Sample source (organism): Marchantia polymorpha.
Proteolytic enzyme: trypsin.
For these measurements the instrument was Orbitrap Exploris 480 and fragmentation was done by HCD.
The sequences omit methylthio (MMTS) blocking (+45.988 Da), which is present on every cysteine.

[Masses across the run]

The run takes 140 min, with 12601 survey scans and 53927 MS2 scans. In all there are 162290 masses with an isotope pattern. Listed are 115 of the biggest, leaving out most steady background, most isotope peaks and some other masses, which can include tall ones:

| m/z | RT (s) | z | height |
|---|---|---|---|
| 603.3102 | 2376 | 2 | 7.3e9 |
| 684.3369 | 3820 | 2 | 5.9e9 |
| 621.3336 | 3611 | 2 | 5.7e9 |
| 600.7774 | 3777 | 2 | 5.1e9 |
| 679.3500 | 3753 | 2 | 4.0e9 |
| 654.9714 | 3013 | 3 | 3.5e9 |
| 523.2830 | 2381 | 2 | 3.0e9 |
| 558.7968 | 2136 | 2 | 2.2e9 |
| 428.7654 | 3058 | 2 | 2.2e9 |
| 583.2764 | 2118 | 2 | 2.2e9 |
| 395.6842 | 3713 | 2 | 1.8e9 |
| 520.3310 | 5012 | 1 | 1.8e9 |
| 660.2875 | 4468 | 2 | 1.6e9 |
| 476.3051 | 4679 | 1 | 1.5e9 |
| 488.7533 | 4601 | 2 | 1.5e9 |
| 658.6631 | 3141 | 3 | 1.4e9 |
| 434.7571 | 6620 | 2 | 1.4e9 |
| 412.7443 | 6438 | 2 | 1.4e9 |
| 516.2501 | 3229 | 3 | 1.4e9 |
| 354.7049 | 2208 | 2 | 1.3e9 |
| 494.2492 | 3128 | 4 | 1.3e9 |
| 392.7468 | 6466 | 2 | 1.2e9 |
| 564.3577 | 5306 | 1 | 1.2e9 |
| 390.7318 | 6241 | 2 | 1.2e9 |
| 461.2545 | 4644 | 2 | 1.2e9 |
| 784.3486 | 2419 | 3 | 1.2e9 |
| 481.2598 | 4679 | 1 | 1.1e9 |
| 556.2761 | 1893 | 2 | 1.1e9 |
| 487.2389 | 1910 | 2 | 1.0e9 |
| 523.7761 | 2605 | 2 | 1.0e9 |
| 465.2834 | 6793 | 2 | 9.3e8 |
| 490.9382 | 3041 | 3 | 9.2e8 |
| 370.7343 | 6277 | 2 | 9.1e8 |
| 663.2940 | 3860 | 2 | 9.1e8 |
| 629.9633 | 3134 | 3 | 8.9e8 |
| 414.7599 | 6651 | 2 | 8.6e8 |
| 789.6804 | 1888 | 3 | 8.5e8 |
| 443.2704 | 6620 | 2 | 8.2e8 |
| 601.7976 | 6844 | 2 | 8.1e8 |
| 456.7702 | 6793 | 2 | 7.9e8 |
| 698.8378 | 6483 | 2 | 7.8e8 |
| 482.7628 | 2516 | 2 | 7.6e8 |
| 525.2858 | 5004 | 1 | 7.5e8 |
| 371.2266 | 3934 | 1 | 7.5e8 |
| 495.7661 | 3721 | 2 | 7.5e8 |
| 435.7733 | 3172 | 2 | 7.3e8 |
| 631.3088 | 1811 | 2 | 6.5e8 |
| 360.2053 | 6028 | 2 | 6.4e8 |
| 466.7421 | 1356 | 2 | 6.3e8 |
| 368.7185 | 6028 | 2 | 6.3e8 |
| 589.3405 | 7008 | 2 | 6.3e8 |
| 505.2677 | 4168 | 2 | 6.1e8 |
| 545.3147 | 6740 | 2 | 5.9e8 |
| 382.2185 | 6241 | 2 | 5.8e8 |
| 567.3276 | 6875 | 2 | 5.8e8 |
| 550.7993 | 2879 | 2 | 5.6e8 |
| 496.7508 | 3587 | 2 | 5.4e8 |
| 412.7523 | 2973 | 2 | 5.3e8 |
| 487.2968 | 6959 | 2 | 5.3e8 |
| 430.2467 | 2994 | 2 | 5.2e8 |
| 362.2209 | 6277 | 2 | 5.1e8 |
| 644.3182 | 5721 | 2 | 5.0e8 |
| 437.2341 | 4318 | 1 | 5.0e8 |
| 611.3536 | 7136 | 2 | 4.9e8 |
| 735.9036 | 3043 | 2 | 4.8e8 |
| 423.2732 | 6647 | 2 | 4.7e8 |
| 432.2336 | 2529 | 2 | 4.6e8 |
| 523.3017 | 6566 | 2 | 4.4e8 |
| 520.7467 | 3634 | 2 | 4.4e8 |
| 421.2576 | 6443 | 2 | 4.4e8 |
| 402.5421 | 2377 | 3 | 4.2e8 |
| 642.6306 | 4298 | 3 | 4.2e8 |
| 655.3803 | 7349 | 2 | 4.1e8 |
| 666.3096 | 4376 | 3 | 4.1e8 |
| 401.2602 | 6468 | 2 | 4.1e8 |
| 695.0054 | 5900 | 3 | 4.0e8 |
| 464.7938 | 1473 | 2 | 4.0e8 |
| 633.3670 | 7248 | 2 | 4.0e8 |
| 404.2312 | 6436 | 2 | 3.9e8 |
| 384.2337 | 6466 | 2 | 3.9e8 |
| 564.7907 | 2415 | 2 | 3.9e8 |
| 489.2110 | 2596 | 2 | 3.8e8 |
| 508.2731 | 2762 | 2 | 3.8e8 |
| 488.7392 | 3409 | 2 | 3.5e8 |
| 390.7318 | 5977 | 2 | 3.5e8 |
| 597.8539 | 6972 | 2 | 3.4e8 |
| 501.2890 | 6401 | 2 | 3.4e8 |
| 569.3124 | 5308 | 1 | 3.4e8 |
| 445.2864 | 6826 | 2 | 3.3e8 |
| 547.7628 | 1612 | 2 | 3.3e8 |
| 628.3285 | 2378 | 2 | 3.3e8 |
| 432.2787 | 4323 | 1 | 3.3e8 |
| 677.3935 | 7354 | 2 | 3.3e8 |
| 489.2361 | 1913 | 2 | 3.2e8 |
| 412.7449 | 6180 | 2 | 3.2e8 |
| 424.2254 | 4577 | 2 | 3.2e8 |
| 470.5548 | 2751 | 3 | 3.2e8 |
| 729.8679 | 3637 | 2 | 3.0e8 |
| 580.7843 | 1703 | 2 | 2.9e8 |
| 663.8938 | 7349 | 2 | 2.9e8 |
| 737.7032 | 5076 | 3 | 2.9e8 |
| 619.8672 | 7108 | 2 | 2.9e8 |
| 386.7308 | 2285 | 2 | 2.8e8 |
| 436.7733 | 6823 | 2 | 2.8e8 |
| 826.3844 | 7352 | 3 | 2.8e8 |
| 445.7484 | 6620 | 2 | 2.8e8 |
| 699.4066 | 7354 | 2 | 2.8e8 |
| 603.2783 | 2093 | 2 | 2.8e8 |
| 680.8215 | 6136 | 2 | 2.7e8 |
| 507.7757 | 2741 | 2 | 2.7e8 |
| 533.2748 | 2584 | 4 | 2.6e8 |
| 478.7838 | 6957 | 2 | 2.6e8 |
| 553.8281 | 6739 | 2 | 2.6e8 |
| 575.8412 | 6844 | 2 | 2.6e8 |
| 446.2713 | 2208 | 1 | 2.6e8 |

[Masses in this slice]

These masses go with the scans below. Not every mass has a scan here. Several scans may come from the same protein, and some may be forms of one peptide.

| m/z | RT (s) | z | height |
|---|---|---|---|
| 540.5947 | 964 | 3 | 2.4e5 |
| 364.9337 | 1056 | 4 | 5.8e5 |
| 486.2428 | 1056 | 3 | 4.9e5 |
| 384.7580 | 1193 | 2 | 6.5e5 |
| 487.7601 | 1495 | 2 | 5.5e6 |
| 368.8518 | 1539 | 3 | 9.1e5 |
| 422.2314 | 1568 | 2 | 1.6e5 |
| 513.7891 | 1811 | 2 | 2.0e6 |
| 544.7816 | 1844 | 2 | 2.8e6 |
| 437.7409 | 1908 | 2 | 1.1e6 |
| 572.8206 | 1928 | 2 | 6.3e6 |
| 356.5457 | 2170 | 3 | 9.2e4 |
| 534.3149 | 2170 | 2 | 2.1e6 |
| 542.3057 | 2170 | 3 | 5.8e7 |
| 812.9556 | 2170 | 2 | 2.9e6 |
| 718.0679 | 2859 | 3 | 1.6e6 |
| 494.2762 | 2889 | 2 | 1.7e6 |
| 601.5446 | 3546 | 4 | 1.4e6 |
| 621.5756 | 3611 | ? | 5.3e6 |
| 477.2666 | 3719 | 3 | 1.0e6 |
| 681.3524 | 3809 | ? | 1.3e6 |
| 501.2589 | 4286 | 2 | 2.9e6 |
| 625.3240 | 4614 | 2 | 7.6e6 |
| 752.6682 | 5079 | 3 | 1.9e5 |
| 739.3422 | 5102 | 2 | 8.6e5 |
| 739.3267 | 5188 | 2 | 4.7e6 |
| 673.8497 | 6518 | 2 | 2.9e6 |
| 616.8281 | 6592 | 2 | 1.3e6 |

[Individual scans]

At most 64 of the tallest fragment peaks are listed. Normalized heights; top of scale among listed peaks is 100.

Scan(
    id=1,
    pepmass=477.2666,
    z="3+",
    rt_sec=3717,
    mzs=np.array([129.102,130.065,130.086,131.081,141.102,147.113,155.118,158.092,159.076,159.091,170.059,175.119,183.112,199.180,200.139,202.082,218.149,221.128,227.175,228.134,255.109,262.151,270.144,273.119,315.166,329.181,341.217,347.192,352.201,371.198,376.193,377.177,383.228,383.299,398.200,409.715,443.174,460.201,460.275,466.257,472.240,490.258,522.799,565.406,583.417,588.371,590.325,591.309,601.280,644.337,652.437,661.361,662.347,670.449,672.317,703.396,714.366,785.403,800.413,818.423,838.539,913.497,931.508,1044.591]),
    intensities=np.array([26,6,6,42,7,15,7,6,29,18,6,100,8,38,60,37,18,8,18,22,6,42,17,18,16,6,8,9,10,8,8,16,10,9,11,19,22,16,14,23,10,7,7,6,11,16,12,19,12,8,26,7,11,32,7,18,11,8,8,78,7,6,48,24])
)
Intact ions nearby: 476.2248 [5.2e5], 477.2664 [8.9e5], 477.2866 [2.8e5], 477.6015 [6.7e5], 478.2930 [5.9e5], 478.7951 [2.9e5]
Fragment assignments: 147.113 -> y1, 218.149 -> y2, 347.192 -> y3, 460.275 -> y4, 588.371 -> y5, 703.396 -> y6, 352.201 -> y6 2+, 818.423 -> y7, 409.715 -> y7 2+, 931.508 -> y8, 466.257 -> y8 2+, 1044.591 -> y9, 522.799 -> y9 2+, 159.076 -> b2, 273.119 -> b3, 129.102 -> y1-H2O, 130.086 -> y1-NH3, 200.139 -> y2-H2O, 329.181 -> y3-H2O, 800.413 -> y7-H2O, 913.497 -> y8-H2O, 255.109 -> b3-H2O, 131.081 -> a2, 315.166 -> SNI internal, 341.217 -> NIL internal, 472.240 -> LN[Deamidated]DK internal
Rank 1: ASNILLN[Deamidated]DKLEAK, near certain, 99%
Source protein: Protein kinase domain-containing protein (AXG93_3472s1050, A0A176WMV7)

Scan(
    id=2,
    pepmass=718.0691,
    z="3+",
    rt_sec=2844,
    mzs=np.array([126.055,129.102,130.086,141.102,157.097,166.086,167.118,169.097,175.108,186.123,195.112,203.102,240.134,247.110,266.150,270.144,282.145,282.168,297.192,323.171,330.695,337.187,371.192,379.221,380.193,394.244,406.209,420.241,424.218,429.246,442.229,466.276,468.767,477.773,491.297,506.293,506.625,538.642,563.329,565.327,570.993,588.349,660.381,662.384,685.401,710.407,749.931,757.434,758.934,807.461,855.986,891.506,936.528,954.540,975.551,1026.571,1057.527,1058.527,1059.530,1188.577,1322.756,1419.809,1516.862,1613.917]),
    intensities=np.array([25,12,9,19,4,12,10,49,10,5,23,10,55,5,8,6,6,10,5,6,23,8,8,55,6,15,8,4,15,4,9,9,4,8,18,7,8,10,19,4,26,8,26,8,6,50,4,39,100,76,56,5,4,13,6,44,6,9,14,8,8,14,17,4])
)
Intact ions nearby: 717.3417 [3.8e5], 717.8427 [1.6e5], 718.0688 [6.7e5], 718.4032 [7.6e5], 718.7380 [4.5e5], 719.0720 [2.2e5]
Fragment assignments: 466.276 -> y4, 563.329 -> y5, 282.168 -> y5 2+, 660.381 -> y6, 330.695 -> y6 2+, 757.434 -> y7, 379.221 -> y7 2+, 1026.571 -> y10, 1322.756 -> y13, 1419.809 -> y14, 710.407 -> y14 2+, 1516.862 -> y15, 758.934 -> y15 2+, 1613.917 -> y16, 807.461 -> y16 2+, 855.986 -> y17 2+, 891.506 -> y18 2+, 975.551 -> y20 2+, 203.102 -> b2, 371.192 -> b4, 442.229 -> b5, 749.931 -> y15-H2O 2+, 282.145 -> b3-H2O, 424.218 -> b5-H2O, 175.108 -> a2, 141.102 -> PA-CO internal, 167.118 -> PP-CO internal, 169.097 -> PA internal, 195.112 -> PP internal, 240.134 -> PAA internal, 266.150 -> APP internal, 270.144 -> TPA internal, 297.192 -> PAK internal, 337.187 -> PAAP internal, 394.244 -> PPAK internal, 491.297 -> PPPAK internal, 588.349 -> PPPPAK internal
Rank 1: TTPAAPPPPPAKPATPPPPPPR, near certain, 99%
Source protein: dihydrolipoyllysine-residue succinyltransferase (AXG93_3426s1290, A0A176VF59)

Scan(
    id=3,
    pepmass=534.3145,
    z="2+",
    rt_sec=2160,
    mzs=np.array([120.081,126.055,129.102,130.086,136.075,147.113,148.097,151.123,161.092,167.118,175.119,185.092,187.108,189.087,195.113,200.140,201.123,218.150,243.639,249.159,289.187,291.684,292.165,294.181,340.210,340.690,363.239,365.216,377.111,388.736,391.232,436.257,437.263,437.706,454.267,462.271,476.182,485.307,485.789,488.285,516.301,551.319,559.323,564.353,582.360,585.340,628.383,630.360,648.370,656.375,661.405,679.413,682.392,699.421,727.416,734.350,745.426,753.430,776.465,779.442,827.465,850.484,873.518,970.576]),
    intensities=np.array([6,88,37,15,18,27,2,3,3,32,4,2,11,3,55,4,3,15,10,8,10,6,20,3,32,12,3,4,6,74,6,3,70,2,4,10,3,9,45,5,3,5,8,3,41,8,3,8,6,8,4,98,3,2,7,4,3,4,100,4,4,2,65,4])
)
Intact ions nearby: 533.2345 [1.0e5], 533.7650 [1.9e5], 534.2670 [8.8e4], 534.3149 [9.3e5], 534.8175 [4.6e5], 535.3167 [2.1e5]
Fragment assignments: 147.113 -> y1, 218.150 -> y2, 289.187 -> y3, 485.307 -> y5, 582.360 -> y6, 291.684 -> y6 2+, 679.413 -> y7, 340.210 -> y7 2+, 776.465 -> y8, 388.736 -> y8 2+, 873.518 -> y9, 437.263 -> y9 2+, 970.576 -> y10, 485.789 -> y10 2+, 195.113 -> b2, 292.165 -> b3, 779.442 -> b8, 850.484 -> b9, 129.102 -> y1-H2O, 130.086 -> y1-NH3, 200.140 -> y2-H2O, 201.123 -> y2-NH3, 167.118 -> a2, 294.181 -> PPV internal, 365.216 -> PPVA internal, 391.232 -> PPPV internal, 436.257 -> PPVAA internal, 462.271 -> PPPVA internal, 488.285 -> PPPPV internal, 559.323 -> PPPPVA internal, 585.340 -> PPPPPV internal
Rank 1: PPPPPPPVAAK, near certain, 99%
Source protein: dihydrolipoyllysine-residue succinyltransferase (AXG93_3426s1290, A0A176VF59)

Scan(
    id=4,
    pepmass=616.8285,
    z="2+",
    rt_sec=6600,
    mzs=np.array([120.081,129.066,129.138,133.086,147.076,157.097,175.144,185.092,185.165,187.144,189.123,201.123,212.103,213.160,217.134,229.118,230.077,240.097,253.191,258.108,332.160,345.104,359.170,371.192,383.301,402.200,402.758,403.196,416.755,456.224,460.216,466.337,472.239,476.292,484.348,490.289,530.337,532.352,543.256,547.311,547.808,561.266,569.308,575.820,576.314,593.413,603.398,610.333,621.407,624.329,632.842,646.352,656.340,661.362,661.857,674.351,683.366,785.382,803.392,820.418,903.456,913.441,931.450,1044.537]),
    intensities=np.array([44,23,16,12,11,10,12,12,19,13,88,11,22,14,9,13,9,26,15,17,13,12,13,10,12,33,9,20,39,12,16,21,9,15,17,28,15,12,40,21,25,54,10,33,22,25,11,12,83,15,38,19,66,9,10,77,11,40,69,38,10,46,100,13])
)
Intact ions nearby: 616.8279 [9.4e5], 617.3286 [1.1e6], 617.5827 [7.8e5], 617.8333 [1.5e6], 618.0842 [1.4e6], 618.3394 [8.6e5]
Fragment assignments: 189.123 -> y2, 185.092 -> b2, 332.160 -> b3, 403.196 -> b4, 460.216 -> b5, 561.266 -> b6, 674.351 -> b7, 803.392 -> b8, 931.450 -> b9, 1044.537 -> b10, 543.256 -> b6-H2O, 656.340 -> b7-H2O, 785.382 -> b8-H2O, 913.441 -> b9-H2O, 157.097 -> a2, 646.352 -> a7, 903.456 -> a9, 129.066 -> AG internal, 185.165 -> IV-CO internal, 213.160 -> IV internal, 240.097 -> EQ-H2O internal, 258.108 -> EQ internal, 371.192 -> IEQ internal, 472.239 -> TIEQ internal, 120.081 -> Imm-F
Rank 1: SPFAGTIEQIVA, near certain, 99%
Source protein: dihydrolipoyllysine-residue succinyltransferase (AXG93_3426s1290, A0A176VF59)

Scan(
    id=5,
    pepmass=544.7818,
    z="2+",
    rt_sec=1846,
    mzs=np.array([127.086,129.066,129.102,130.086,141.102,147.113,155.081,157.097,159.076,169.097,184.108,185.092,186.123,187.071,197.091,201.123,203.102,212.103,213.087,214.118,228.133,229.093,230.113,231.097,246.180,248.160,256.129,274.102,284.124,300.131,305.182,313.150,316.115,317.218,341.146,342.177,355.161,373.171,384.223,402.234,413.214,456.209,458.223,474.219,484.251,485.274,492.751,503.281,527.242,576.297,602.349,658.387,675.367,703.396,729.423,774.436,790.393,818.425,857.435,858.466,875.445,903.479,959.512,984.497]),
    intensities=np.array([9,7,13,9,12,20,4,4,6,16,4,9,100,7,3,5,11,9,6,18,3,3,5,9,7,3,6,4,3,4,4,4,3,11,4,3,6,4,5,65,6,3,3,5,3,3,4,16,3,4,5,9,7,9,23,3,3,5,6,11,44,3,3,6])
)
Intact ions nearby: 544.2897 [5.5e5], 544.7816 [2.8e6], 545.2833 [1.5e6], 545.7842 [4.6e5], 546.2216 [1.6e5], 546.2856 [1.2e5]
Fragment assignments: 147.113 -> y1, 248.160 -> y2, 305.182 -> y3, 402.234 -> y4, 503.281 -> y5, 602.349 -> y6, 703.396 -> y7, 818.425 -> y8, 875.445 -> y9, 214.118 -> b2, 129.102 -> y1-H2O, 130.086 -> y1-NH3, 384.223 -> y4-H2O, 485.274 -> y5-H2O, 857.435 -> y9-H2O, 197.091 -> b2-NH3, 186.123 -> a2, 127.086 -> PG-CO internal, 155.081 -> PG internal, 157.097 -> VG internal, 159.076 -> GT internal, 201.123 -> TV internal, 256.129 -> TPG internal, 274.102 -> GDT internal, 373.171 -> VGDT internal
Rank 1: NVGDTVTPGTK, near certain, 99%
Source protein: dihydrolipoyllysine-residue succinyltransferase (AXG93_3426s1290, A0A176VF59)

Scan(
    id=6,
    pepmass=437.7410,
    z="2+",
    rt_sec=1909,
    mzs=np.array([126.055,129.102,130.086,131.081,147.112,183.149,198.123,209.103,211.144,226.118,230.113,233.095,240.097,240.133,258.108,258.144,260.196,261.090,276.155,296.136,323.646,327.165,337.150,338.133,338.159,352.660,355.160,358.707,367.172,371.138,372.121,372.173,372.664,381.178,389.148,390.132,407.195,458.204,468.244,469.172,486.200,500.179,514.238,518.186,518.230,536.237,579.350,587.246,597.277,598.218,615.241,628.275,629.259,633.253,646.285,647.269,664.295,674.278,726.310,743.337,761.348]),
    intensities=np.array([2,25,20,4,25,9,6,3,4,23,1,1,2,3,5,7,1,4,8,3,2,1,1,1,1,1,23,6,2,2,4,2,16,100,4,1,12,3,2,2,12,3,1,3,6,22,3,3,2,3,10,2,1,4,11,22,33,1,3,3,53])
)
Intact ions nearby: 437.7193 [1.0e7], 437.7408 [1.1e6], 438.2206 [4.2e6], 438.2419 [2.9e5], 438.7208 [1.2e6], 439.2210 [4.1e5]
Fragment assignments: 147.112 -> y1, 260.196 -> y2, 579.350 -> y5, 358.707 -> y6 2+, 296.136 -> b3, 367.172 -> b4, 514.238 -> b5, 129.102 -> y1-H2O, 130.086 -> y1-NH3, 597.277 -> b6-H2O, 131.081 -> a2
Rank 1: SAHAFTLK, very likely, 90%
Source protein: Protein kinase domain-containing protein (AXG93_3472s1050, A0A176WMV7)
Likely interfering peptide: LPQEMEK, 2+, precursor 437.72. Ions: 211.144 -> b2, 276.155 -> y2, 407.195 -> y3, 468.244 -> b4, 536.237 -> y4, 664.295 -> y5, 761.348 -> y6

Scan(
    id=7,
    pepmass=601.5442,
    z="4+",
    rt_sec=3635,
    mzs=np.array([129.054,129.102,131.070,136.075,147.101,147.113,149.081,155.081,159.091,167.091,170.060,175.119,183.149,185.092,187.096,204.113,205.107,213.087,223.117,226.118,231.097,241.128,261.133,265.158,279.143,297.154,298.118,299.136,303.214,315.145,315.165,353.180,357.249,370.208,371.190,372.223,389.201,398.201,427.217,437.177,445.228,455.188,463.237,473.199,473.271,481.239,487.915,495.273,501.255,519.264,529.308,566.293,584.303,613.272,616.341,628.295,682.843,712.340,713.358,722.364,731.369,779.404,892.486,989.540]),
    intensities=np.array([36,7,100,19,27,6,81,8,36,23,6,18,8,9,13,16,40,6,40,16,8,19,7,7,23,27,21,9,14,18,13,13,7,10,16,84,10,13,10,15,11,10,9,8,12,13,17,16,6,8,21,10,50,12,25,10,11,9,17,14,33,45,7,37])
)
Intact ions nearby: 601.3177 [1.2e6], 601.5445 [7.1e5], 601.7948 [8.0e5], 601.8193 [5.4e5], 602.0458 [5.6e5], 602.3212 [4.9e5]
Fragment assignments: -
Rank 1: unidentified

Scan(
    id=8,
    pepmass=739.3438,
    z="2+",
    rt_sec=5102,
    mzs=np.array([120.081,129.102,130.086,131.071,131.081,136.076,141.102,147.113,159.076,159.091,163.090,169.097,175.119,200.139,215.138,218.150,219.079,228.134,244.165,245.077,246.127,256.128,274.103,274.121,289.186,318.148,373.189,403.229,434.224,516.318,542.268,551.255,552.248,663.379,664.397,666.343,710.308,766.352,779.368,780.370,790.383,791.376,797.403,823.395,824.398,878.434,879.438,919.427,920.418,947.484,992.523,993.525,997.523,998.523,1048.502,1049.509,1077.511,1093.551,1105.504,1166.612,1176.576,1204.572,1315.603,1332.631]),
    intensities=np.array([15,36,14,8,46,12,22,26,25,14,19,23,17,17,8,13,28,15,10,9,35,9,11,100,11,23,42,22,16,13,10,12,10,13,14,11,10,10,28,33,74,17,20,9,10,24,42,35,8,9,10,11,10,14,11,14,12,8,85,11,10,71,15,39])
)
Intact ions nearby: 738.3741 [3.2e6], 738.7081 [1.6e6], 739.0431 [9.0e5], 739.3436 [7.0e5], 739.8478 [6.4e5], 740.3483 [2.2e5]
Fragment assignments: -
Rank 1: no peptide assigned
Some peaks fit a peptide that may have been co-isolated: SADEAVHIGPAPASLSYLSAEK, 3+, precursor 738.37. Ions: 147.113 -> y1, 159.076 -> b2, 274.103 -> b3, 434.224 -> y4, 710.308 -> b7, 797.403 -> y7, 823.395 -> b8, 997.523 -> y9, 1048.502 -> b11

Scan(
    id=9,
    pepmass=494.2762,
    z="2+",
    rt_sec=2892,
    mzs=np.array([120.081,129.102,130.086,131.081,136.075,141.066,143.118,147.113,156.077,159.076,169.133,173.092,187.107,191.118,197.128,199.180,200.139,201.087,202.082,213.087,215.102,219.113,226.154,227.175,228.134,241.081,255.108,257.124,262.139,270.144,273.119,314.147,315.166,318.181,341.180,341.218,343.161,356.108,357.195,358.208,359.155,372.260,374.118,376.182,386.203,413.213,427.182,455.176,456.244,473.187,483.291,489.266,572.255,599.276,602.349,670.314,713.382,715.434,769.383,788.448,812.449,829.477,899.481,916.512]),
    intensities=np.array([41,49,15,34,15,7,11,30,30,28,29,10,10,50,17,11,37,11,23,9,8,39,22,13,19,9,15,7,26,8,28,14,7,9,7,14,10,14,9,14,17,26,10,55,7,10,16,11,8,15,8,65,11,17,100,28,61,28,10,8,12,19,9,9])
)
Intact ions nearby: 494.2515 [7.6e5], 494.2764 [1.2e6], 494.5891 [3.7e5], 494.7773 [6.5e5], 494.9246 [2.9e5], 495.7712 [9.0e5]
Compared with scan 1, this peptide measures about 442.24 Da lighter. Shared peaks include scan 1's b2, b3 and y1. Shifted by that mass: that scan's y7 to 376.182 (y3 here), y8 to 489.266 (y4 here), y9 to 602.349 (y5 here).
Fragment assignments: 147.113 -> y1, 262.139 -> y2, 376.182 -> y3, 489.266 -> y4, 602.349 -> y5, 715.434 -> y6, 829.477 -> y7, 916.512 -> y8, 159.076 -> b2, 273.119 -> b3, 386.203 -> b4, 129.102 -> y1-H2O, 130.086 -> y1-NH3, 359.155 -> y3-NH3, 812.449 -> y7-NH3, 899.481 -> y8-NH3, 141.066 -> b2-H2O, 255.108 -> b3-H2O, 131.081 -> a2, 358.208 -> a4, 315.166 -> SNI internal, 341.218 -> NIL internal, 343.161 -> LND internal, 456.244 -> LLND internal
Rank 1: ASNILLNDK, near certain, 99%
Source protein: Protein kinase domain-containing protein (AXG93_3472s1050, A0A176WMV7)

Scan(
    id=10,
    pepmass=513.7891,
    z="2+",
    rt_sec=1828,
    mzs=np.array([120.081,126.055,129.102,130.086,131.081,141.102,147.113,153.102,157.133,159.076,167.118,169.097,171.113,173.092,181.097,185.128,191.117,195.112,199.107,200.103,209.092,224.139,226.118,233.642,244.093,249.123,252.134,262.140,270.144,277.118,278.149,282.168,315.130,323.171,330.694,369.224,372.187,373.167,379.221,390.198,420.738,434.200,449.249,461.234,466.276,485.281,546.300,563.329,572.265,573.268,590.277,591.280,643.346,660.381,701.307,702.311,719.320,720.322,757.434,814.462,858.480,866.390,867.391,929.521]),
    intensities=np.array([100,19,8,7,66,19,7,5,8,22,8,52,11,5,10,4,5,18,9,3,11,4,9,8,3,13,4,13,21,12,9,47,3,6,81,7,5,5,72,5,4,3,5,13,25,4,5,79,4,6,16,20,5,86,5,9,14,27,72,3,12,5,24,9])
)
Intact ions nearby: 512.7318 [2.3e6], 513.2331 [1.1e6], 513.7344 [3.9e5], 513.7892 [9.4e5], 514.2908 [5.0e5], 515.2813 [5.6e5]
Relative to scan 2, the neutral mass is about 1125.62 Da lighter. The peaks in common include scan 2's y4, y5, y5 2+, y6, y6 2+, y7 and y7 2+.
Fragment assignments: 369.224 -> y3, 466.276 -> y4, 563.329 -> y5, 282.168 -> y5 2+, 660.381 -> y6, 330.694 -> y6 2+, 757.434 -> y7, 379.221 -> y7 2+, 858.480 -> y8, 929.521 -> y9, 169.097 -> b2, 270.144 -> b3, 449.249 -> y4-NH3, 546.300 -> y5-NH3, 420.738 -> y8-H2O 2+, 252.134 -> b3-H2O, 141.102 -> a2, 167.118 -> PP-CO internal, 171.113 -> TP-CO internal, 173.092 -> AT internal, 181.097 -> TP-H2O internal, 195.112 -> PP internal, 199.107 -> TP internal
Rank 1: PATPPPPPPR, near certain, 99%
Source protein: dihydrolipoyllysine-residue succinyltransferase (AXG93_3426s1290, A0A176VF59)

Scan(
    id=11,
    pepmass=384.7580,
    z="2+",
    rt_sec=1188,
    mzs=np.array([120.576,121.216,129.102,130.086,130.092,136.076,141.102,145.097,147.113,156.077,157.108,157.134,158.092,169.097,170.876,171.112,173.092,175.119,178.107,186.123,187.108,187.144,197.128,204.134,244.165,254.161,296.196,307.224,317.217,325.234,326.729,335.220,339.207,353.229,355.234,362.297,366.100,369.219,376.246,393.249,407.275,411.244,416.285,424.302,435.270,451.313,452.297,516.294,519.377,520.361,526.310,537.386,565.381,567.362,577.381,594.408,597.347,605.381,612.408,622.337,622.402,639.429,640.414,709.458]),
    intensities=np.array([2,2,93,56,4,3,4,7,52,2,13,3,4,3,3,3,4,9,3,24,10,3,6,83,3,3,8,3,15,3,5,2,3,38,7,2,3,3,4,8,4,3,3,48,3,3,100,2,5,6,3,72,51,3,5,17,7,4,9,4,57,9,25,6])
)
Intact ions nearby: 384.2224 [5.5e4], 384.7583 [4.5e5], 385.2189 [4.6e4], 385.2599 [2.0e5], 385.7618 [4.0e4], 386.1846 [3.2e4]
Fragment assignments: 147.113 -> y1, 204.134 -> y2, 317.217 -> y3, 416.285 -> y4, 612.408 -> y6, 254.161 -> b2, 353.229 -> b3, 452.297 -> b4, 565.381 -> b5, 622.402 -> b6, 129.102 -> y1-H2O, 130.086 -> y1-NH3, 186.123 -> y2-H2O, 187.108 -> y2-NH3, 335.220 -> b3-H2O, 435.270 -> b4-NH3, 605.381 -> b6-NH3, 325.234 -> a3, 424.302 -> a4, 537.386 -> a5, 594.408 -> a6, 376.246 -> p-NH3 2+, 171.112 -> IG internal, 197.128 -> PV internal, 296.196 -> PVV internal
Rank 1: RPVVIGK, near certain, 99%
Source protein: dihydrolipoyllysine-residue succinyltransferase (AXG93_3426s1290, A0A176VF59)

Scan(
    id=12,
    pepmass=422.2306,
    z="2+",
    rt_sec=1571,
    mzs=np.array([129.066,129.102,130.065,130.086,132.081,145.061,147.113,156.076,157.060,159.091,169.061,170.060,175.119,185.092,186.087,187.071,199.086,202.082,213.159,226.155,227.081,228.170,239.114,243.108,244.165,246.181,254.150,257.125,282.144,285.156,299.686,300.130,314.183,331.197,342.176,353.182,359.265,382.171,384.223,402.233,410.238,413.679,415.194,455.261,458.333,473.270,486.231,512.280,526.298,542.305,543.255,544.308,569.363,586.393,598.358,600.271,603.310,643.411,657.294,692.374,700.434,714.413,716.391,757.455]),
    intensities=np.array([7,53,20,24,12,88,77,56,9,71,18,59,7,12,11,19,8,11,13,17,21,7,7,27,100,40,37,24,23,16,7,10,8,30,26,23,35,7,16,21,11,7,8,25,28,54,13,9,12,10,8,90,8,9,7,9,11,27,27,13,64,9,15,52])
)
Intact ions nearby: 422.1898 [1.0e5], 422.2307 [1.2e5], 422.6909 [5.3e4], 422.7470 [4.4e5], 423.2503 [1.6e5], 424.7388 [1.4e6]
Fragment assignments: 147.113 -> y1, 244.165 -> y2, 331.197 -> y3, 402.233 -> y4, 473.270 -> y5, 544.308 -> y6, 714.413 -> y8, 187.071 -> b2, 129.102 -> y1-H2O, 130.086 -> y1-NH3, 226.155 -> y2-H2O, 384.223 -> y4-H2O, 455.261 -> y5-H2O, 526.298 -> y6-H2O, 169.061 -> b2-H2O, 282.144 -> b3-H2O, 353.182 -> b4-H2O
Rank 1: EGIAAASPK, near certain, 99%
Source protein: RNA helicase (AXG93_3457s1070, A0A176W0Q0)
Likely interfering peptide: SGGGQVLVK, 2+, precursor 422.75. Ions: 145.061 -> b2, 202.082 -> b3, 246.181 -> y2, 359.265 -> y3, 458.333 -> y4, 486.231 -> b6, 586.393 -> y5, 643.411 -> y6, 700.434 -> y7, 757.455 -> y8

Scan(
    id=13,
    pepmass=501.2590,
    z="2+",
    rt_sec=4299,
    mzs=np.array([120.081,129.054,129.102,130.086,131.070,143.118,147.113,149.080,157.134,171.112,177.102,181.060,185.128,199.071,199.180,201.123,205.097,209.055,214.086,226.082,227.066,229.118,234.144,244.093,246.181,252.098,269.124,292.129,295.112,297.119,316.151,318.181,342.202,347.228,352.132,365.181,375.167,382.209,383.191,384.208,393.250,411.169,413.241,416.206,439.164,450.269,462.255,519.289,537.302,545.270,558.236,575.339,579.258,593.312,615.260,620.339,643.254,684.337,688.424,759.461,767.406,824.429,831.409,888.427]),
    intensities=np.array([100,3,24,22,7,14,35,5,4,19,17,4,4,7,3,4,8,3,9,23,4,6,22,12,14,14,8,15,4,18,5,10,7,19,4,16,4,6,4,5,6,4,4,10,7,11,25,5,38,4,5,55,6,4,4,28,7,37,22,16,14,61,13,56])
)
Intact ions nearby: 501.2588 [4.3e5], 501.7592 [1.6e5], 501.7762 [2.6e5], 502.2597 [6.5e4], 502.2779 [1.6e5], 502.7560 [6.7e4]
Fragment assignments: 147.113 -> y1, 246.181 -> y2, 393.250 -> y3, 450.269 -> y4, 537.302 -> y5, 684.337 -> y6, 831.409 -> y7, 416.206 -> y7 2+, 888.427 -> y8, 171.112 -> b2, 318.181 -> b3, 129.102 -> y1-H2O, 130.086 -> y1-NH3, 519.289 -> y5-H2O, 620.339 -> y6-CH4SO, 767.406 -> y7-CH4SO, 384.208 -> y7-CH4SO 2+, 824.429 -> y8-CH4SO, 545.270 -> b6-CH4SO, 143.118 -> a2, 177.102 -> GF-CO internal, 205.097 -> GF internal, 292.129 -> SGF internal, 295.112 -> FM[Oxidation] internal, 352.132 -> GFM[Oxidation] internal, 439.164 -> GFM[Oxidation]S internal, 120.081 -> Imm-F
Rank 1: LGFM[Oxidation]SGFVK, near certain, 99%
Source protein: dihydrolipoyllysine-residue succinyltransferase (AXG93_3426s1290, A0A176VF59)
Likely interfering peptide: ENALLDLSK, 2+, precursor 501.78. Ions: 234.144 -> y2, 244.093 -> b2, 347.228 -> y3, 462.255 -> y4, 575.339 -> y5, 688.424 -> y6, 759.461 -> y7

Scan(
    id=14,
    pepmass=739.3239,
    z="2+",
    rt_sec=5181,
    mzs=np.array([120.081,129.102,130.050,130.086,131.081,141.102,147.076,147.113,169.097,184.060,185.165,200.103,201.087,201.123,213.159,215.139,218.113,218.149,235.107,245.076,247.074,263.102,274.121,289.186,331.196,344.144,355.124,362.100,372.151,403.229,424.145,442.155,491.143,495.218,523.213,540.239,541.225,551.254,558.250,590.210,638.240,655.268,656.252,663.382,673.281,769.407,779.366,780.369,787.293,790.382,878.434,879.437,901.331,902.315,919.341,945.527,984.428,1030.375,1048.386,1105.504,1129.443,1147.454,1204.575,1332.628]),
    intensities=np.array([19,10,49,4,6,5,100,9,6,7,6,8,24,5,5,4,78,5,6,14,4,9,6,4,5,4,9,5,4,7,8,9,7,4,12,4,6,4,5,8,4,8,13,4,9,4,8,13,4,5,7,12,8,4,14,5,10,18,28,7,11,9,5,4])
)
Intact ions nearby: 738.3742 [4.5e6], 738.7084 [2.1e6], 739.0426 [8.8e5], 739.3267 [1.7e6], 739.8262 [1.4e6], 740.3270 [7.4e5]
Fragment assignments: 147.076 -> y1, 218.113 -> y2, 331.196 -> y3, 200.103 -> b2, 372.151 -> b4, 558.250 -> b6, 673.281 -> b7, 919.341 -> b9, 1048.386 -> b10, 1147.454 -> b11, 130.050 -> y1-NH3, 201.087 -> y2-NH3, 355.124 -> b4-NH3, 442.155 -> b5-NH3, 540.239 -> b6-H2O, 541.225 -> b6-NH3, 655.268 -> b7-H2O, 656.252 -> b7-NH3, 787.293 -> b8-NH3, 901.331 -> b9-H2O, 902.315 -> b9-NH3, 1030.375 -> b10-H2O, 1129.443 -> b11-H2O, 185.165 -> VI-CO internal, 213.159 -> VI internal, 245.076 -> DE internal, 247.074 -> DM internal, 344.144 -> DEV internal, 362.100 -> DMD internal, 491.143 -> DMDE internal
Rank 1: QAGDSVDMDEVIAQ, near certain, 99%
Source protein: dihydrolipoyllysine-residue succinyltransferase (AXG93_3426s1290, A0A176VF59)

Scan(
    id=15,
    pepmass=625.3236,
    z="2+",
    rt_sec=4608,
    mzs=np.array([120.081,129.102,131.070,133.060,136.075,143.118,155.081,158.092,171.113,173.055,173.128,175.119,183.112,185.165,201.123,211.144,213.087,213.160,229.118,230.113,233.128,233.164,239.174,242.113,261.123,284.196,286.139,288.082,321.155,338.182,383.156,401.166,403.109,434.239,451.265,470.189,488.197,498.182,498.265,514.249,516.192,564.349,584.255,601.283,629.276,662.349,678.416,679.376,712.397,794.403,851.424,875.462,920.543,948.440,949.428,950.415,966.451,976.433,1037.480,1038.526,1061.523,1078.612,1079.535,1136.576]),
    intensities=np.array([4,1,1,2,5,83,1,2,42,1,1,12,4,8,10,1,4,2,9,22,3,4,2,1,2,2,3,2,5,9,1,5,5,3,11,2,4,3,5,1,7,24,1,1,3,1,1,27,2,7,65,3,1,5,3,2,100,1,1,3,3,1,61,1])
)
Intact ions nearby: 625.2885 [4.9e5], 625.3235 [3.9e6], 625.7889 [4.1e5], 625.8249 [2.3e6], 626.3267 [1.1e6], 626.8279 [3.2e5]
Fragment assignments: 175.119 -> y1, 338.182 -> y2, 451.265 -> y3, 564.349 -> y4, 679.376 -> y5, 794.403 -> y6, 851.424 -> y7, 966.451 -> y8, 1079.535 -> y9, 171.113 -> b2, 284.196 -> b3, 158.092 -> y1-NH3, 321.155 -> y2-NH3, 434.239 -> y3-NH3, 662.349 -> y5-NH3, 948.440 -> y8-H2O, 949.428 -> y8-NH3, 1061.523 -> y9-H2O, 143.118 -> a2, 173.055 -> DG internal, 185.165 -> VI-CO internal, 201.123 -> ID-CO internal, 213.160 -> VI internal, 229.118 -> ID internal, 286.139 -> IDG internal, 288.082 -> DGD internal, 401.166 -> IDGD internal, 403.109 -> DGDD internal, 136.075 -> Imm-Y
Rank 1: AVIDGDDIIYR, near certain, 99%
Source protein: dihydrolipoyllysine-residue succinyltransferase (AXG93_3426s1290, A0A176VF59)

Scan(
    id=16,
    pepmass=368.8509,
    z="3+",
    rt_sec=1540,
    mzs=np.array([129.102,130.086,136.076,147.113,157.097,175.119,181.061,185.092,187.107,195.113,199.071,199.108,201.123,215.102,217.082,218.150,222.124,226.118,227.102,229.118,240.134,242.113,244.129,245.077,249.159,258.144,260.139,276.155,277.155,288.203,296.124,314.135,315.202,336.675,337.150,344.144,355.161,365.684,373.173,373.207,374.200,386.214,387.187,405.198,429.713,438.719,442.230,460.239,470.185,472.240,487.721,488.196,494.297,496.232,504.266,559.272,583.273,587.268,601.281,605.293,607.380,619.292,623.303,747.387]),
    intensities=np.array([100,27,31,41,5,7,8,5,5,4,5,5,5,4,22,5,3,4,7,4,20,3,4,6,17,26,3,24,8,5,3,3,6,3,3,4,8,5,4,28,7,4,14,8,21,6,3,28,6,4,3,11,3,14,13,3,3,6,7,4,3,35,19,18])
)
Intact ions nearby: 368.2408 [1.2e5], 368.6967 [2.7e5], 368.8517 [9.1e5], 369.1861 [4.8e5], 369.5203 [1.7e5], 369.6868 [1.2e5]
Fragment assignments: 147.113 -> y1, 276.155 -> y2, 405.198 -> y3, 504.266 -> y4, 619.292 -> y5, 747.387 -> y6, 374.200 -> y6 2+, 438.719 -> y7 2+, 496.232 -> y8 2+, 229.118 -> b2, 601.281 -> b5, 129.102 -> y1-H2O, 130.086 -> y1-NH3, 258.144 -> y2-H2O, 387.187 -> y3-H2O, 365.684 -> y6-NH3 2+, 429.713 -> y7-H2O 2+, 487.721 -> y8-NH3 2+, 583.273 -> b5-H2O, 201.123 -> a2, 344.144 -> DVE internal, 355.161 -> DEK-H2O internal, 373.173 -> DEK internal, 472.240 -> EKDV internal, 488.196 -> DEKD internal
Rank 1: IDEKDVEEK, near certain, 99%
Source protein: ARID domain-containing protein (AXG93_1962s1690, A0A176WG42)

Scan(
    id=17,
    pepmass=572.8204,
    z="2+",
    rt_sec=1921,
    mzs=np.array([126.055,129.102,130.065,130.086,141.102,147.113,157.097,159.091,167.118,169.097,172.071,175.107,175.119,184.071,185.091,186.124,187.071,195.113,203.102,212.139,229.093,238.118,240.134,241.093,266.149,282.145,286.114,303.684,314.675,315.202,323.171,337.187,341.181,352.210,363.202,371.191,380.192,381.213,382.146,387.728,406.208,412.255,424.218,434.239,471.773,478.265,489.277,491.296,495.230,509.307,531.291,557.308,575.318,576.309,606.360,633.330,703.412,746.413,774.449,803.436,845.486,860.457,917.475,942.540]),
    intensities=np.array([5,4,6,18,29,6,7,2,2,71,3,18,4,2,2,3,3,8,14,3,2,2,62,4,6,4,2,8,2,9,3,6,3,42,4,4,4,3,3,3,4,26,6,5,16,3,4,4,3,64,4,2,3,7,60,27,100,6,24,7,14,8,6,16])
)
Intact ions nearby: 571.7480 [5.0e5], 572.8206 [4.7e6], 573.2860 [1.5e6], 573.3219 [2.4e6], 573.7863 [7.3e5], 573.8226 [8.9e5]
Relative to scan 2, this peptide measures about 1007.56 Da lighter. The peaks in common include scan 2's b2 and b4. Shifted by that mass, divided by the ion's charge: that scan's y13 to 315.202 (y3 here), y14 to 412.255 (y4 here), y15 to 509.307 (y5 here), y16 to 606.360 (y6 here), y16 2+ to 303.684 (y6 2+ here).
Fragment assignments: 147.113 -> y1, 315.202 -> y3, 412.255 -> y4, 509.307 -> y5, 606.360 -> y6, 303.684 -> y6 2+, 703.412 -> y7, 352.210 -> y7 2+, 774.449 -> y8, 387.728 -> y8 2+, 845.486 -> y9, 942.540 -> y10, 471.773 -> y10 2+, 203.102 -> b2, 371.191 -> b4, 129.102 -> y1-H2O, 130.086 -> y1-NH3, 185.091 -> b2-H2O, 282.145 -> b3-H2O, 424.218 -> b5-H2O, 175.107 -> a2, 141.102 -> PA-CO internal, 167.118 -> PP-CO internal, 169.097 -> PA internal, 195.113 -> PP internal, 240.134 -> PAA internal, 266.149 -> APP internal, 337.187 -> PAAP internal, 341.181 -> TPAA internal, 363.202 -> APPP internal, 434.239 -> PAAPP internal, 531.291 -> PAAPPP internal, 557.308 -> PPPPPA internal
Rank 1: TTPAAPPPPPAK, near certain, 99%
Source protein: dihydrolipoyllysine-residue succinyltransferase (AXG93_3426s1290, A0A176VF59)

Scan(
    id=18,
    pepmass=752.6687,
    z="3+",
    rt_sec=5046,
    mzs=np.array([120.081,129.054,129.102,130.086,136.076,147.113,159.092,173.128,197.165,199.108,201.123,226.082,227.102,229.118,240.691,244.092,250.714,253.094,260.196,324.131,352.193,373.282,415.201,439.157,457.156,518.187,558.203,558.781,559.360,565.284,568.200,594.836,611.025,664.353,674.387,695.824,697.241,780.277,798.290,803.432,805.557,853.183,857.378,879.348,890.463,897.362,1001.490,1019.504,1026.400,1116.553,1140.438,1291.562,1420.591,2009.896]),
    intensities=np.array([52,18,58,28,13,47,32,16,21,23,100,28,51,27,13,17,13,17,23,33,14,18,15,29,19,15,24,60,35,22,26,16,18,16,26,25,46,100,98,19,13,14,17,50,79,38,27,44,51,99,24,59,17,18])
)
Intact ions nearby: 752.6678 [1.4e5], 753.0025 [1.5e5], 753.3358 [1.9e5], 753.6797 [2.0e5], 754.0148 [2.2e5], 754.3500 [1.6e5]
Fragment assignments: 147.113 -> y1, 260.196 -> y2, 373.282 -> y3, 559.360 -> y4, 674.387 -> y5, 803.432 -> y6, 890.463 -> y7, 1019.504 -> y8, 1116.553 -> y9, 558.781 -> y9 2+, 324.131 -> b3, 439.157 -> b4, 568.200 -> b5, 697.241 -> b6, 798.290 -> b7, 897.362 -> b8, 1026.400 -> b9, 1140.438 -> b10, 129.102 -> y1-H2O, 130.086 -> y1-NH3, 1001.490 -> y8-H2O, 780.277 -> b7-H2O, 879.348 -> b8-H2O, 173.128 -> TV-CO internal, 199.108 -> PE-CO internal, 201.123 -> TV internal, 226.082 -> EN-H2O internal, 227.102 -> PE internal, 229.118 -> VE internal, 244.092 -> EN internal, 253.094 -> DH internal, 415.201 -> DWL internal, 518.187 -> SEDW internal, 558.203 -> PESED internal, 159.092 -> Imm-W
Rank 1: ADHDEETVENPESEDWLLK, near certain, 99%
Source protein: Pre-mRNA-processing factor 17 (AXG93_3340s1060, A0A176VSF6)

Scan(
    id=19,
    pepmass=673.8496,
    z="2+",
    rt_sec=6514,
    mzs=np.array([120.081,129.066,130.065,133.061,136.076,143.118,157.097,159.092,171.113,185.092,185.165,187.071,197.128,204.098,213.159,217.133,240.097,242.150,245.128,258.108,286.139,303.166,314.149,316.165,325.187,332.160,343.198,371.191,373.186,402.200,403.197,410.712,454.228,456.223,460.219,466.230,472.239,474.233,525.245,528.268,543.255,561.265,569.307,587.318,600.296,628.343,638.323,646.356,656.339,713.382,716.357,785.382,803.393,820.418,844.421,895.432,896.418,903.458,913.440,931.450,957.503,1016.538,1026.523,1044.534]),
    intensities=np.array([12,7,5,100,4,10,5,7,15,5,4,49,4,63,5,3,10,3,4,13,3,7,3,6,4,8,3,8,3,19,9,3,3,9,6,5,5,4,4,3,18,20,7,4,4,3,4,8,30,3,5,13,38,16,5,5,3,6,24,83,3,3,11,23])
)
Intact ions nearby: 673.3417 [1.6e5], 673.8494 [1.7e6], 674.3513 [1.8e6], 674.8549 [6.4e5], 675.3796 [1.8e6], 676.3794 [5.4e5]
Relative to scan 4, the neutral mass is about 114.04 Da heavier. The peaks in common include scan 4's b2, b3, b4, b5, b6, b8, b9 and b10. Moved by the same mass: scan 4's y2 to 303.166 (y3 here).
Fragment assignments: 133.061 -> y1, 204.098 -> y2, 303.166 -> y3, 185.092 -> b2, 332.160 -> b3, 403.197 -> b4, 460.219 -> b5, 561.265 -> b6, 803.393 -> b8, 931.450 -> b9, 1044.534 -> b10, 187.071 -> y2-NH3, 286.139 -> y3-NH3, 314.149 -> b3-H2O, 543.255 -> b6-H2O, 656.339 -> b7-H2O, 785.382 -> b8-H2O, 913.440 -> b9-H2O, 1026.523 -> b10-H2O, 157.097 -> a2, 903.458 -> a9, 1016.538 -> a10, 129.066 -> AG internal, 143.118 -> VA-CO internal, 171.113 -> VA internal, 185.165 -> IV-CO internal, 213.159 -> IV internal, 217.133 -> PF-CO internal, 240.097 -> EQ-H2O internal, 242.150 -> QI internal, 245.128 -> PF internal, 258.108 -> EQ internal, 316.165 -> PFA internal, 343.198 -> AGTI internal, 371.191 -> IEQ internal, 373.186 -> PFAG internal, 472.239 -> TIEQ internal, 474.233 -> PFAGT internal, 587.318 -> PFAGTI internal, 120.081 -> Imm-F
Rank 1: SPFAGTIEQIVAN, near certain, 99%
Source protein: dihydrolipoyllysine-residue succinyltransferase (AXG93_3426s1290, A0A176VF59)

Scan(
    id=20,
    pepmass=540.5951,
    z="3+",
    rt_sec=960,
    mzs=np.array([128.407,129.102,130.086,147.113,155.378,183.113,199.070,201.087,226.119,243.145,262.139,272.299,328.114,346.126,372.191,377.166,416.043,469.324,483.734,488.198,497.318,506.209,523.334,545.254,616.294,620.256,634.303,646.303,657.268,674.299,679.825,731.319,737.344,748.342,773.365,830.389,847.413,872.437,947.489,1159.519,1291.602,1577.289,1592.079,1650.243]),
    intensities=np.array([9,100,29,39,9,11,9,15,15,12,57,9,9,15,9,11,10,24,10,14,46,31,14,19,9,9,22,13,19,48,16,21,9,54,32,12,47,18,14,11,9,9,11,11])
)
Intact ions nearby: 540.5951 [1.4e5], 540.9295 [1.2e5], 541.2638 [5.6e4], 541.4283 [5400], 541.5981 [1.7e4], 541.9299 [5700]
Fragment assignments: 147.113 -> y1, 262.139 -> y2, 377.166 -> y3, 506.209 -> y4, 634.303 -> y5, 748.342 -> y6, 847.413 -> y7, 1291.602 -> y11, 646.303 -> y11 2+, 545.254 -> b5, 674.299 -> b6, 773.365 -> b7, 872.437 -> b8, 679.825 -> b12 2+, 737.344 -> b13 2+, 129.102 -> y1-H2O, 130.086 -> y1-NH3, 488.198 -> y4-H2O, 616.294 -> y5-H2O, 731.319 -> y6-NH3, 830.389 -> y7-NH3, 183.113 -> b2-NH3, 657.268 -> b6-NH3, 201.087 -> AE internal, 243.145 -> NK internal, 328.114 -> ESE-H2O internal, 346.126 -> ESE internal
Rank 1: KAESEEVVNKEDDK, near certain, 99%
Source protein: ARID domain-containing protein (AXG93_1962s1690, A0A176WG42)

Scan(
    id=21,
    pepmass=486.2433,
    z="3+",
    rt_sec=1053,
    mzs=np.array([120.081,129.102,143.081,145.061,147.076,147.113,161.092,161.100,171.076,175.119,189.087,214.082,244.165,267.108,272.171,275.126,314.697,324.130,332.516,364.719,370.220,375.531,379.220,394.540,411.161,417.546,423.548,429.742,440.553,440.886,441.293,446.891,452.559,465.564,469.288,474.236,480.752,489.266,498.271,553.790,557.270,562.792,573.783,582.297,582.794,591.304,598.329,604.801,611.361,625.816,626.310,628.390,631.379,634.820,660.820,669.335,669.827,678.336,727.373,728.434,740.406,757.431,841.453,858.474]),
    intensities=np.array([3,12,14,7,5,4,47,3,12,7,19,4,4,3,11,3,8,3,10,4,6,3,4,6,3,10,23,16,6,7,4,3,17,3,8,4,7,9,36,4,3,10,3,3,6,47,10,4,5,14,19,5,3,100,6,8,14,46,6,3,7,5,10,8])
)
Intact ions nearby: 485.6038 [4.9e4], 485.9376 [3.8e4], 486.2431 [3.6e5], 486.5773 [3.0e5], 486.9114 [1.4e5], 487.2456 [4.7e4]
Fragment assignments: 175.119 -> y1, 272.171 -> y2, 628.390 -> y5, 314.697 -> y5 2+, 757.431 -> y6, 379.220 -> y6 2+, 858.474 -> y7, 429.742 -> y7 2+, 498.271 -> y8 2+, 562.792 -> y9 2+, 591.304 -> y10 2+, 394.540 -> y10 3+, 634.820 -> y11 2+, 423.548 -> y11 3+, 678.336 -> y12 2+, 452.559 -> y12 3+, 189.087 -> b2, 611.361 -> y5-NH3, 740.406 -> y6-NH3, 841.453 -> y7-NH3, 489.266 -> y8-H2O 2+, 553.790 -> y9-H2O 2+, 582.297 -> y10-H2O 2+, 582.794 -> y10-NH3 2+, 625.816 -> y11-H2O 2+, 626.310 -> y11-NH3 2+, 669.335 -> y12-H2O 2+, 669.827 -> y12-NH3 2+, 171.076 -> b2-H2O, 161.092 -> a2, 145.061 -> SG internal, 267.108 -> EH internal, 324.130 -> GEH internal, 411.161 -> SGEH internal
Rank 1: TSSGEHTESLRPR, near certain, 99%
Source protein: ARID domain-containing protein (AXG93_1962s1690, A0A176WG42)

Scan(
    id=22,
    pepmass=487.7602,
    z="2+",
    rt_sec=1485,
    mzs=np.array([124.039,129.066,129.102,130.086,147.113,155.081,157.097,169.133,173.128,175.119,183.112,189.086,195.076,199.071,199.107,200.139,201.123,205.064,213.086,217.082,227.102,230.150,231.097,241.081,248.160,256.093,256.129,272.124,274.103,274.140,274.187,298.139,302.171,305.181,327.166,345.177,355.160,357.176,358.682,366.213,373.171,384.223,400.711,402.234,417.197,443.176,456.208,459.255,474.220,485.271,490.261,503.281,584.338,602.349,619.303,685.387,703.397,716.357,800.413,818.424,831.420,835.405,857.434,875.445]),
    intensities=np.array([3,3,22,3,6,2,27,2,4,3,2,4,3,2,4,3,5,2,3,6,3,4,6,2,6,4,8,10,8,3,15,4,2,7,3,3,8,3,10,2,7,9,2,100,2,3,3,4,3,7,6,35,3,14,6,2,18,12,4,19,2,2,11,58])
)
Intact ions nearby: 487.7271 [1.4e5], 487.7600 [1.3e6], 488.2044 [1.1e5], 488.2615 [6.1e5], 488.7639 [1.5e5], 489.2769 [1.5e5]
Against scan 5, the neutral mass is about 114.04 Da lighter. The peaks in common include that scan's y2, y3, y4, y5, y6, y7, y8 and y9.
Fragment assignments: 147.113 -> y1, 248.160 -> y2, 305.181 -> y3, 402.234 -> y4, 503.281 -> y5, 602.349 -> y6, 703.397 -> y7, 818.424 -> y8, 875.445 -> y9, 157.097 -> b2, 272.124 -> b3, 373.171 -> b4, 130.086 -> y1-NH3, 230.150 -> y2-H2O, 384.223 -> y4-H2O, 485.271 -> y5-H2O, 584.338 -> y6-H2O, 685.387 -> y7-H2O, 800.413 -> y8-H2O, 400.711 -> y8-H2O 2+, 857.434 -> y9-H2O, 355.160 -> b4-H2O, 129.102 -> a2, 345.177 -> a4, 155.081 -> PG internal, 173.128 -> TV-CO internal, 183.112 -> TV-H2O internal, 189.086 -> DT-CO internal, 199.071 -> DT-H2O internal, 199.107 -> TP internal, 201.123 -> TV internal, 217.082 -> DT internal, 256.093 -> GDT-H2O internal, 256.129 -> TPG internal, 274.103 -> GDT internal, 302.171 -> TVT internal, 357.176 -> TPGT internal, 417.197 -> DTVT internal
Rank 1: VGDTVTPGTK, near certain, 99%
Source protein: dihydrolipoyllysine-residue succinyltransferase (AXG93_3426s1290, A0A176VF59)

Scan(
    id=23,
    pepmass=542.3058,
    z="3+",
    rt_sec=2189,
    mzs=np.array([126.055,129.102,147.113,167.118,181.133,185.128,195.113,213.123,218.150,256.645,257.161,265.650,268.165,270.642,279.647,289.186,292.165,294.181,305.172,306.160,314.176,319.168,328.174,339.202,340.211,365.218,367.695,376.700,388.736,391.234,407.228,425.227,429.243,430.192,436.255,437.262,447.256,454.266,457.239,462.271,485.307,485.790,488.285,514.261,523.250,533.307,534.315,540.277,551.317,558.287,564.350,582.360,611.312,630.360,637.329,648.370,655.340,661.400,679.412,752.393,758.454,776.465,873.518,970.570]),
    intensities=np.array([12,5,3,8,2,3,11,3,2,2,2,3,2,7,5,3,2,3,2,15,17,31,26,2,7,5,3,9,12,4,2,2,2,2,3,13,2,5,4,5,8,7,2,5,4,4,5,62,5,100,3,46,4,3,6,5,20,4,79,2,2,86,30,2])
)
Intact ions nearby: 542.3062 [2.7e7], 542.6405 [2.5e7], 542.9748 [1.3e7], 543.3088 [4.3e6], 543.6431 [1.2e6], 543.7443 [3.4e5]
Compared with scan 3, the neutral mass is about 557.28 Da heavier. The two peak together, so the shorter may have broken off the longer in the ion source. Shared peaks include that scan's y7, y7 2+, y8, y8 2+, y9, y9 2+, y10 and y10 2+. Moved by the same mass: scan 3's b2 to 752.393 (b7 here).
Fragment assignments: 147.113 -> y1, 218.150 -> y2, 289.186 -> y3, 485.307 -> y5, 582.360 -> y6, 679.412 -> y7, 340.211 -> y7 2+, 776.465 -> y8, 388.736 -> y8 2+, 873.518 -> y9, 437.262 -> y9 2+, 970.570 -> y10, 485.790 -> y10 2+, 534.315 -> y11 2+, 257.161 -> b2, 457.239 -> b4, 558.287 -> b5, 279.647 -> b5 2+, 655.340 -> b6, 328.174 -> b6 2+, 752.393 -> b7, 376.700 -> b7 2+, 425.227 -> b8 2+, 129.102 -> y1-H2O, 540.277 -> b5-H2O, 270.642 -> b5-H2O 2+, 637.329 -> b6-H2O, 319.168 -> b6-H2O 2+, 367.695 -> b7-H2O 2+, 429.243 -> a4, 167.118 -> PP-CO internal, 195.113 -> PP internal, 268.165 -> PVA internal, 292.165 -> PPP internal, 294.181 -> PPV internal, 339.202 -> PVAA internal, 365.218 -> PPVA internal, 391.234 -> PPPV internal, 430.192 -> QEAT internal, 436.255 -> PPVAA internal, 462.271 -> PPPVA internal, 488.285 -> PPPPV internal, 533.307 -> PPPVAA internal
Rank 1: KQEATPPPPPPPVAAK, near certain, 99%
Source protein: dihydrolipoyllysine-residue succinyltransferase (AXG93_3426s1290, A0A176VF59)

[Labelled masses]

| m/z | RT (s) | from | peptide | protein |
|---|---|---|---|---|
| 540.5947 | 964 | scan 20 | KAESEEVVNKEDDK | ARID domain-containing protein (A0A176WG42) |
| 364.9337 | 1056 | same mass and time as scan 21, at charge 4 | TSSGEHTESLRPR | ARID domain-containing protein (A0A176WG42) |
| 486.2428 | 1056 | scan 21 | TSSGEHTESLRPR | ARID domain-containing protein (A0A176WG42) |
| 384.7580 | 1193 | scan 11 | RPVVIGK | dihydrolipoyllysine-residue succinyltransferase (A0A176VF59) |
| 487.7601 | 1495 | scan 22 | VGDTVTPGTK | dihydrolipoyllysine-residue succinyltransferase (A0A176VF59) |
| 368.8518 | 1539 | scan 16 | IDEKDVEEK | ARID domain-containing protein (A0A176WG42) |
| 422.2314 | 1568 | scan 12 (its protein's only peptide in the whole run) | EGIAAASPK | RNA helicase (A0A176W0Q0) (rests on one peptide) |
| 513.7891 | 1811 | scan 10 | PATPPPPPPR | dihydrolipoyllysine-residue succinyltransferase (A0A176VF59) |
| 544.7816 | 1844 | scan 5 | NVGDTVTPGTK | dihydrolipoyllysine-residue succinyltransferase (A0A176VF59) |
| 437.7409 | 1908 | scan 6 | SAHAFTLK | Protein kinase domain-containing protein (A0A176WMV7) |
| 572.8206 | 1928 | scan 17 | TTPAAPPPPPAK | dihydrolipoyllysine-residue succinyltransferase (A0A176VF59) |
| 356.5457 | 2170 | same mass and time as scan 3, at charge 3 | PPPPPPPVAAK | dihydrolipoyllysine-residue succinyltransferase (A0A176VF59) |
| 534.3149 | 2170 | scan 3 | PPPPPPPVAAK | dihydrolipoyllysine-residue succinyltransferase (A0A176VF59) |
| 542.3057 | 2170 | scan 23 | KQEATPPPPPPPVAAK | dihydrolipoyllysine-residue succinyltransferase (A0A176VF59) |
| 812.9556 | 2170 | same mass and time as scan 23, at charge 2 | KQEATPPPPPPPVAAK | dihydrolipoyllysine-residue succinyltransferase (A0A176VF59) |
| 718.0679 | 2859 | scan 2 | TTPAAPPPPPAKPATPPPPPPR | dihydrolipoyllysine-residue succinyltransferase (A0A176VF59) |
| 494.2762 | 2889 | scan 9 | ASNILLNDK | Protein kinase domain-containing protein (A0A176WMV7) |
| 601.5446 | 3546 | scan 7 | not assigned | - |
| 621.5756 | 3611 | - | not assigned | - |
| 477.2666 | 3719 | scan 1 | ASNILLN[Deamidated]DKLEAK | Protein kinase domain-containing protein (A0A176WMV7) |
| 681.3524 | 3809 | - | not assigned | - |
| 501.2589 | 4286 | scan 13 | LGFM[Oxidation]SGFVK | dihydrolipoyllysine-residue succinyltransferase (A0A176VF59) |
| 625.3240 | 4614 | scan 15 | AVIDGDDIIYR | dihydrolipoyllysine-residue succinyltransferase (A0A176VF59) |
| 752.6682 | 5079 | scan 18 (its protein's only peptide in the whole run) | ADHDEETVENPESEDWLLK | Pre-mRNA-processing factor 17 (A0A176VSF6) (rests on one peptide) |
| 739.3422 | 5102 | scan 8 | not assigned | - |
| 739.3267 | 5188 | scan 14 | QAGDSVDMDEVIAQ | dihydrolipoyllysine-residue succinyltransferase (A0A176VF59) |
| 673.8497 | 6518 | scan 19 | SPFAGTIEQIVAN | dihydrolipoyllysine-residue succinyltransferase (A0A176VF59) |
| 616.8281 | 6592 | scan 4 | SPFAGTIEQIVA | dihydrolipoyllysine-residue succinyltransferase (A0A176VF59) |

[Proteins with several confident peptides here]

- Scans 1, 6 and 9: 3 peptides of Protein kinase domain-containing protein (AXG93_3472s1050, A0A176WMV7). These scans cover residues 554-561 and 705-717 of its 913 residues.
- Scans 2, 3, 4, 5, 10, 11, 13, 14, 15, 17, 19, 22 and 23: 13 peptides of dihydrolipoyllysine-residue succinyltransferase (AXG93_3426s1290, A0A176VF59). These scans cover residues 120-133, 145-167, 185-222, 295-303, 317-327 and 417-423 of its 468 residues.
- Scans 16, 20 and 21: 3 peptides of ARID domain-containing protein (AXG93_1962s1690, A0A176WG42). These scans cover residues 37-49, 66-79 and 86-94 of its 849 residues.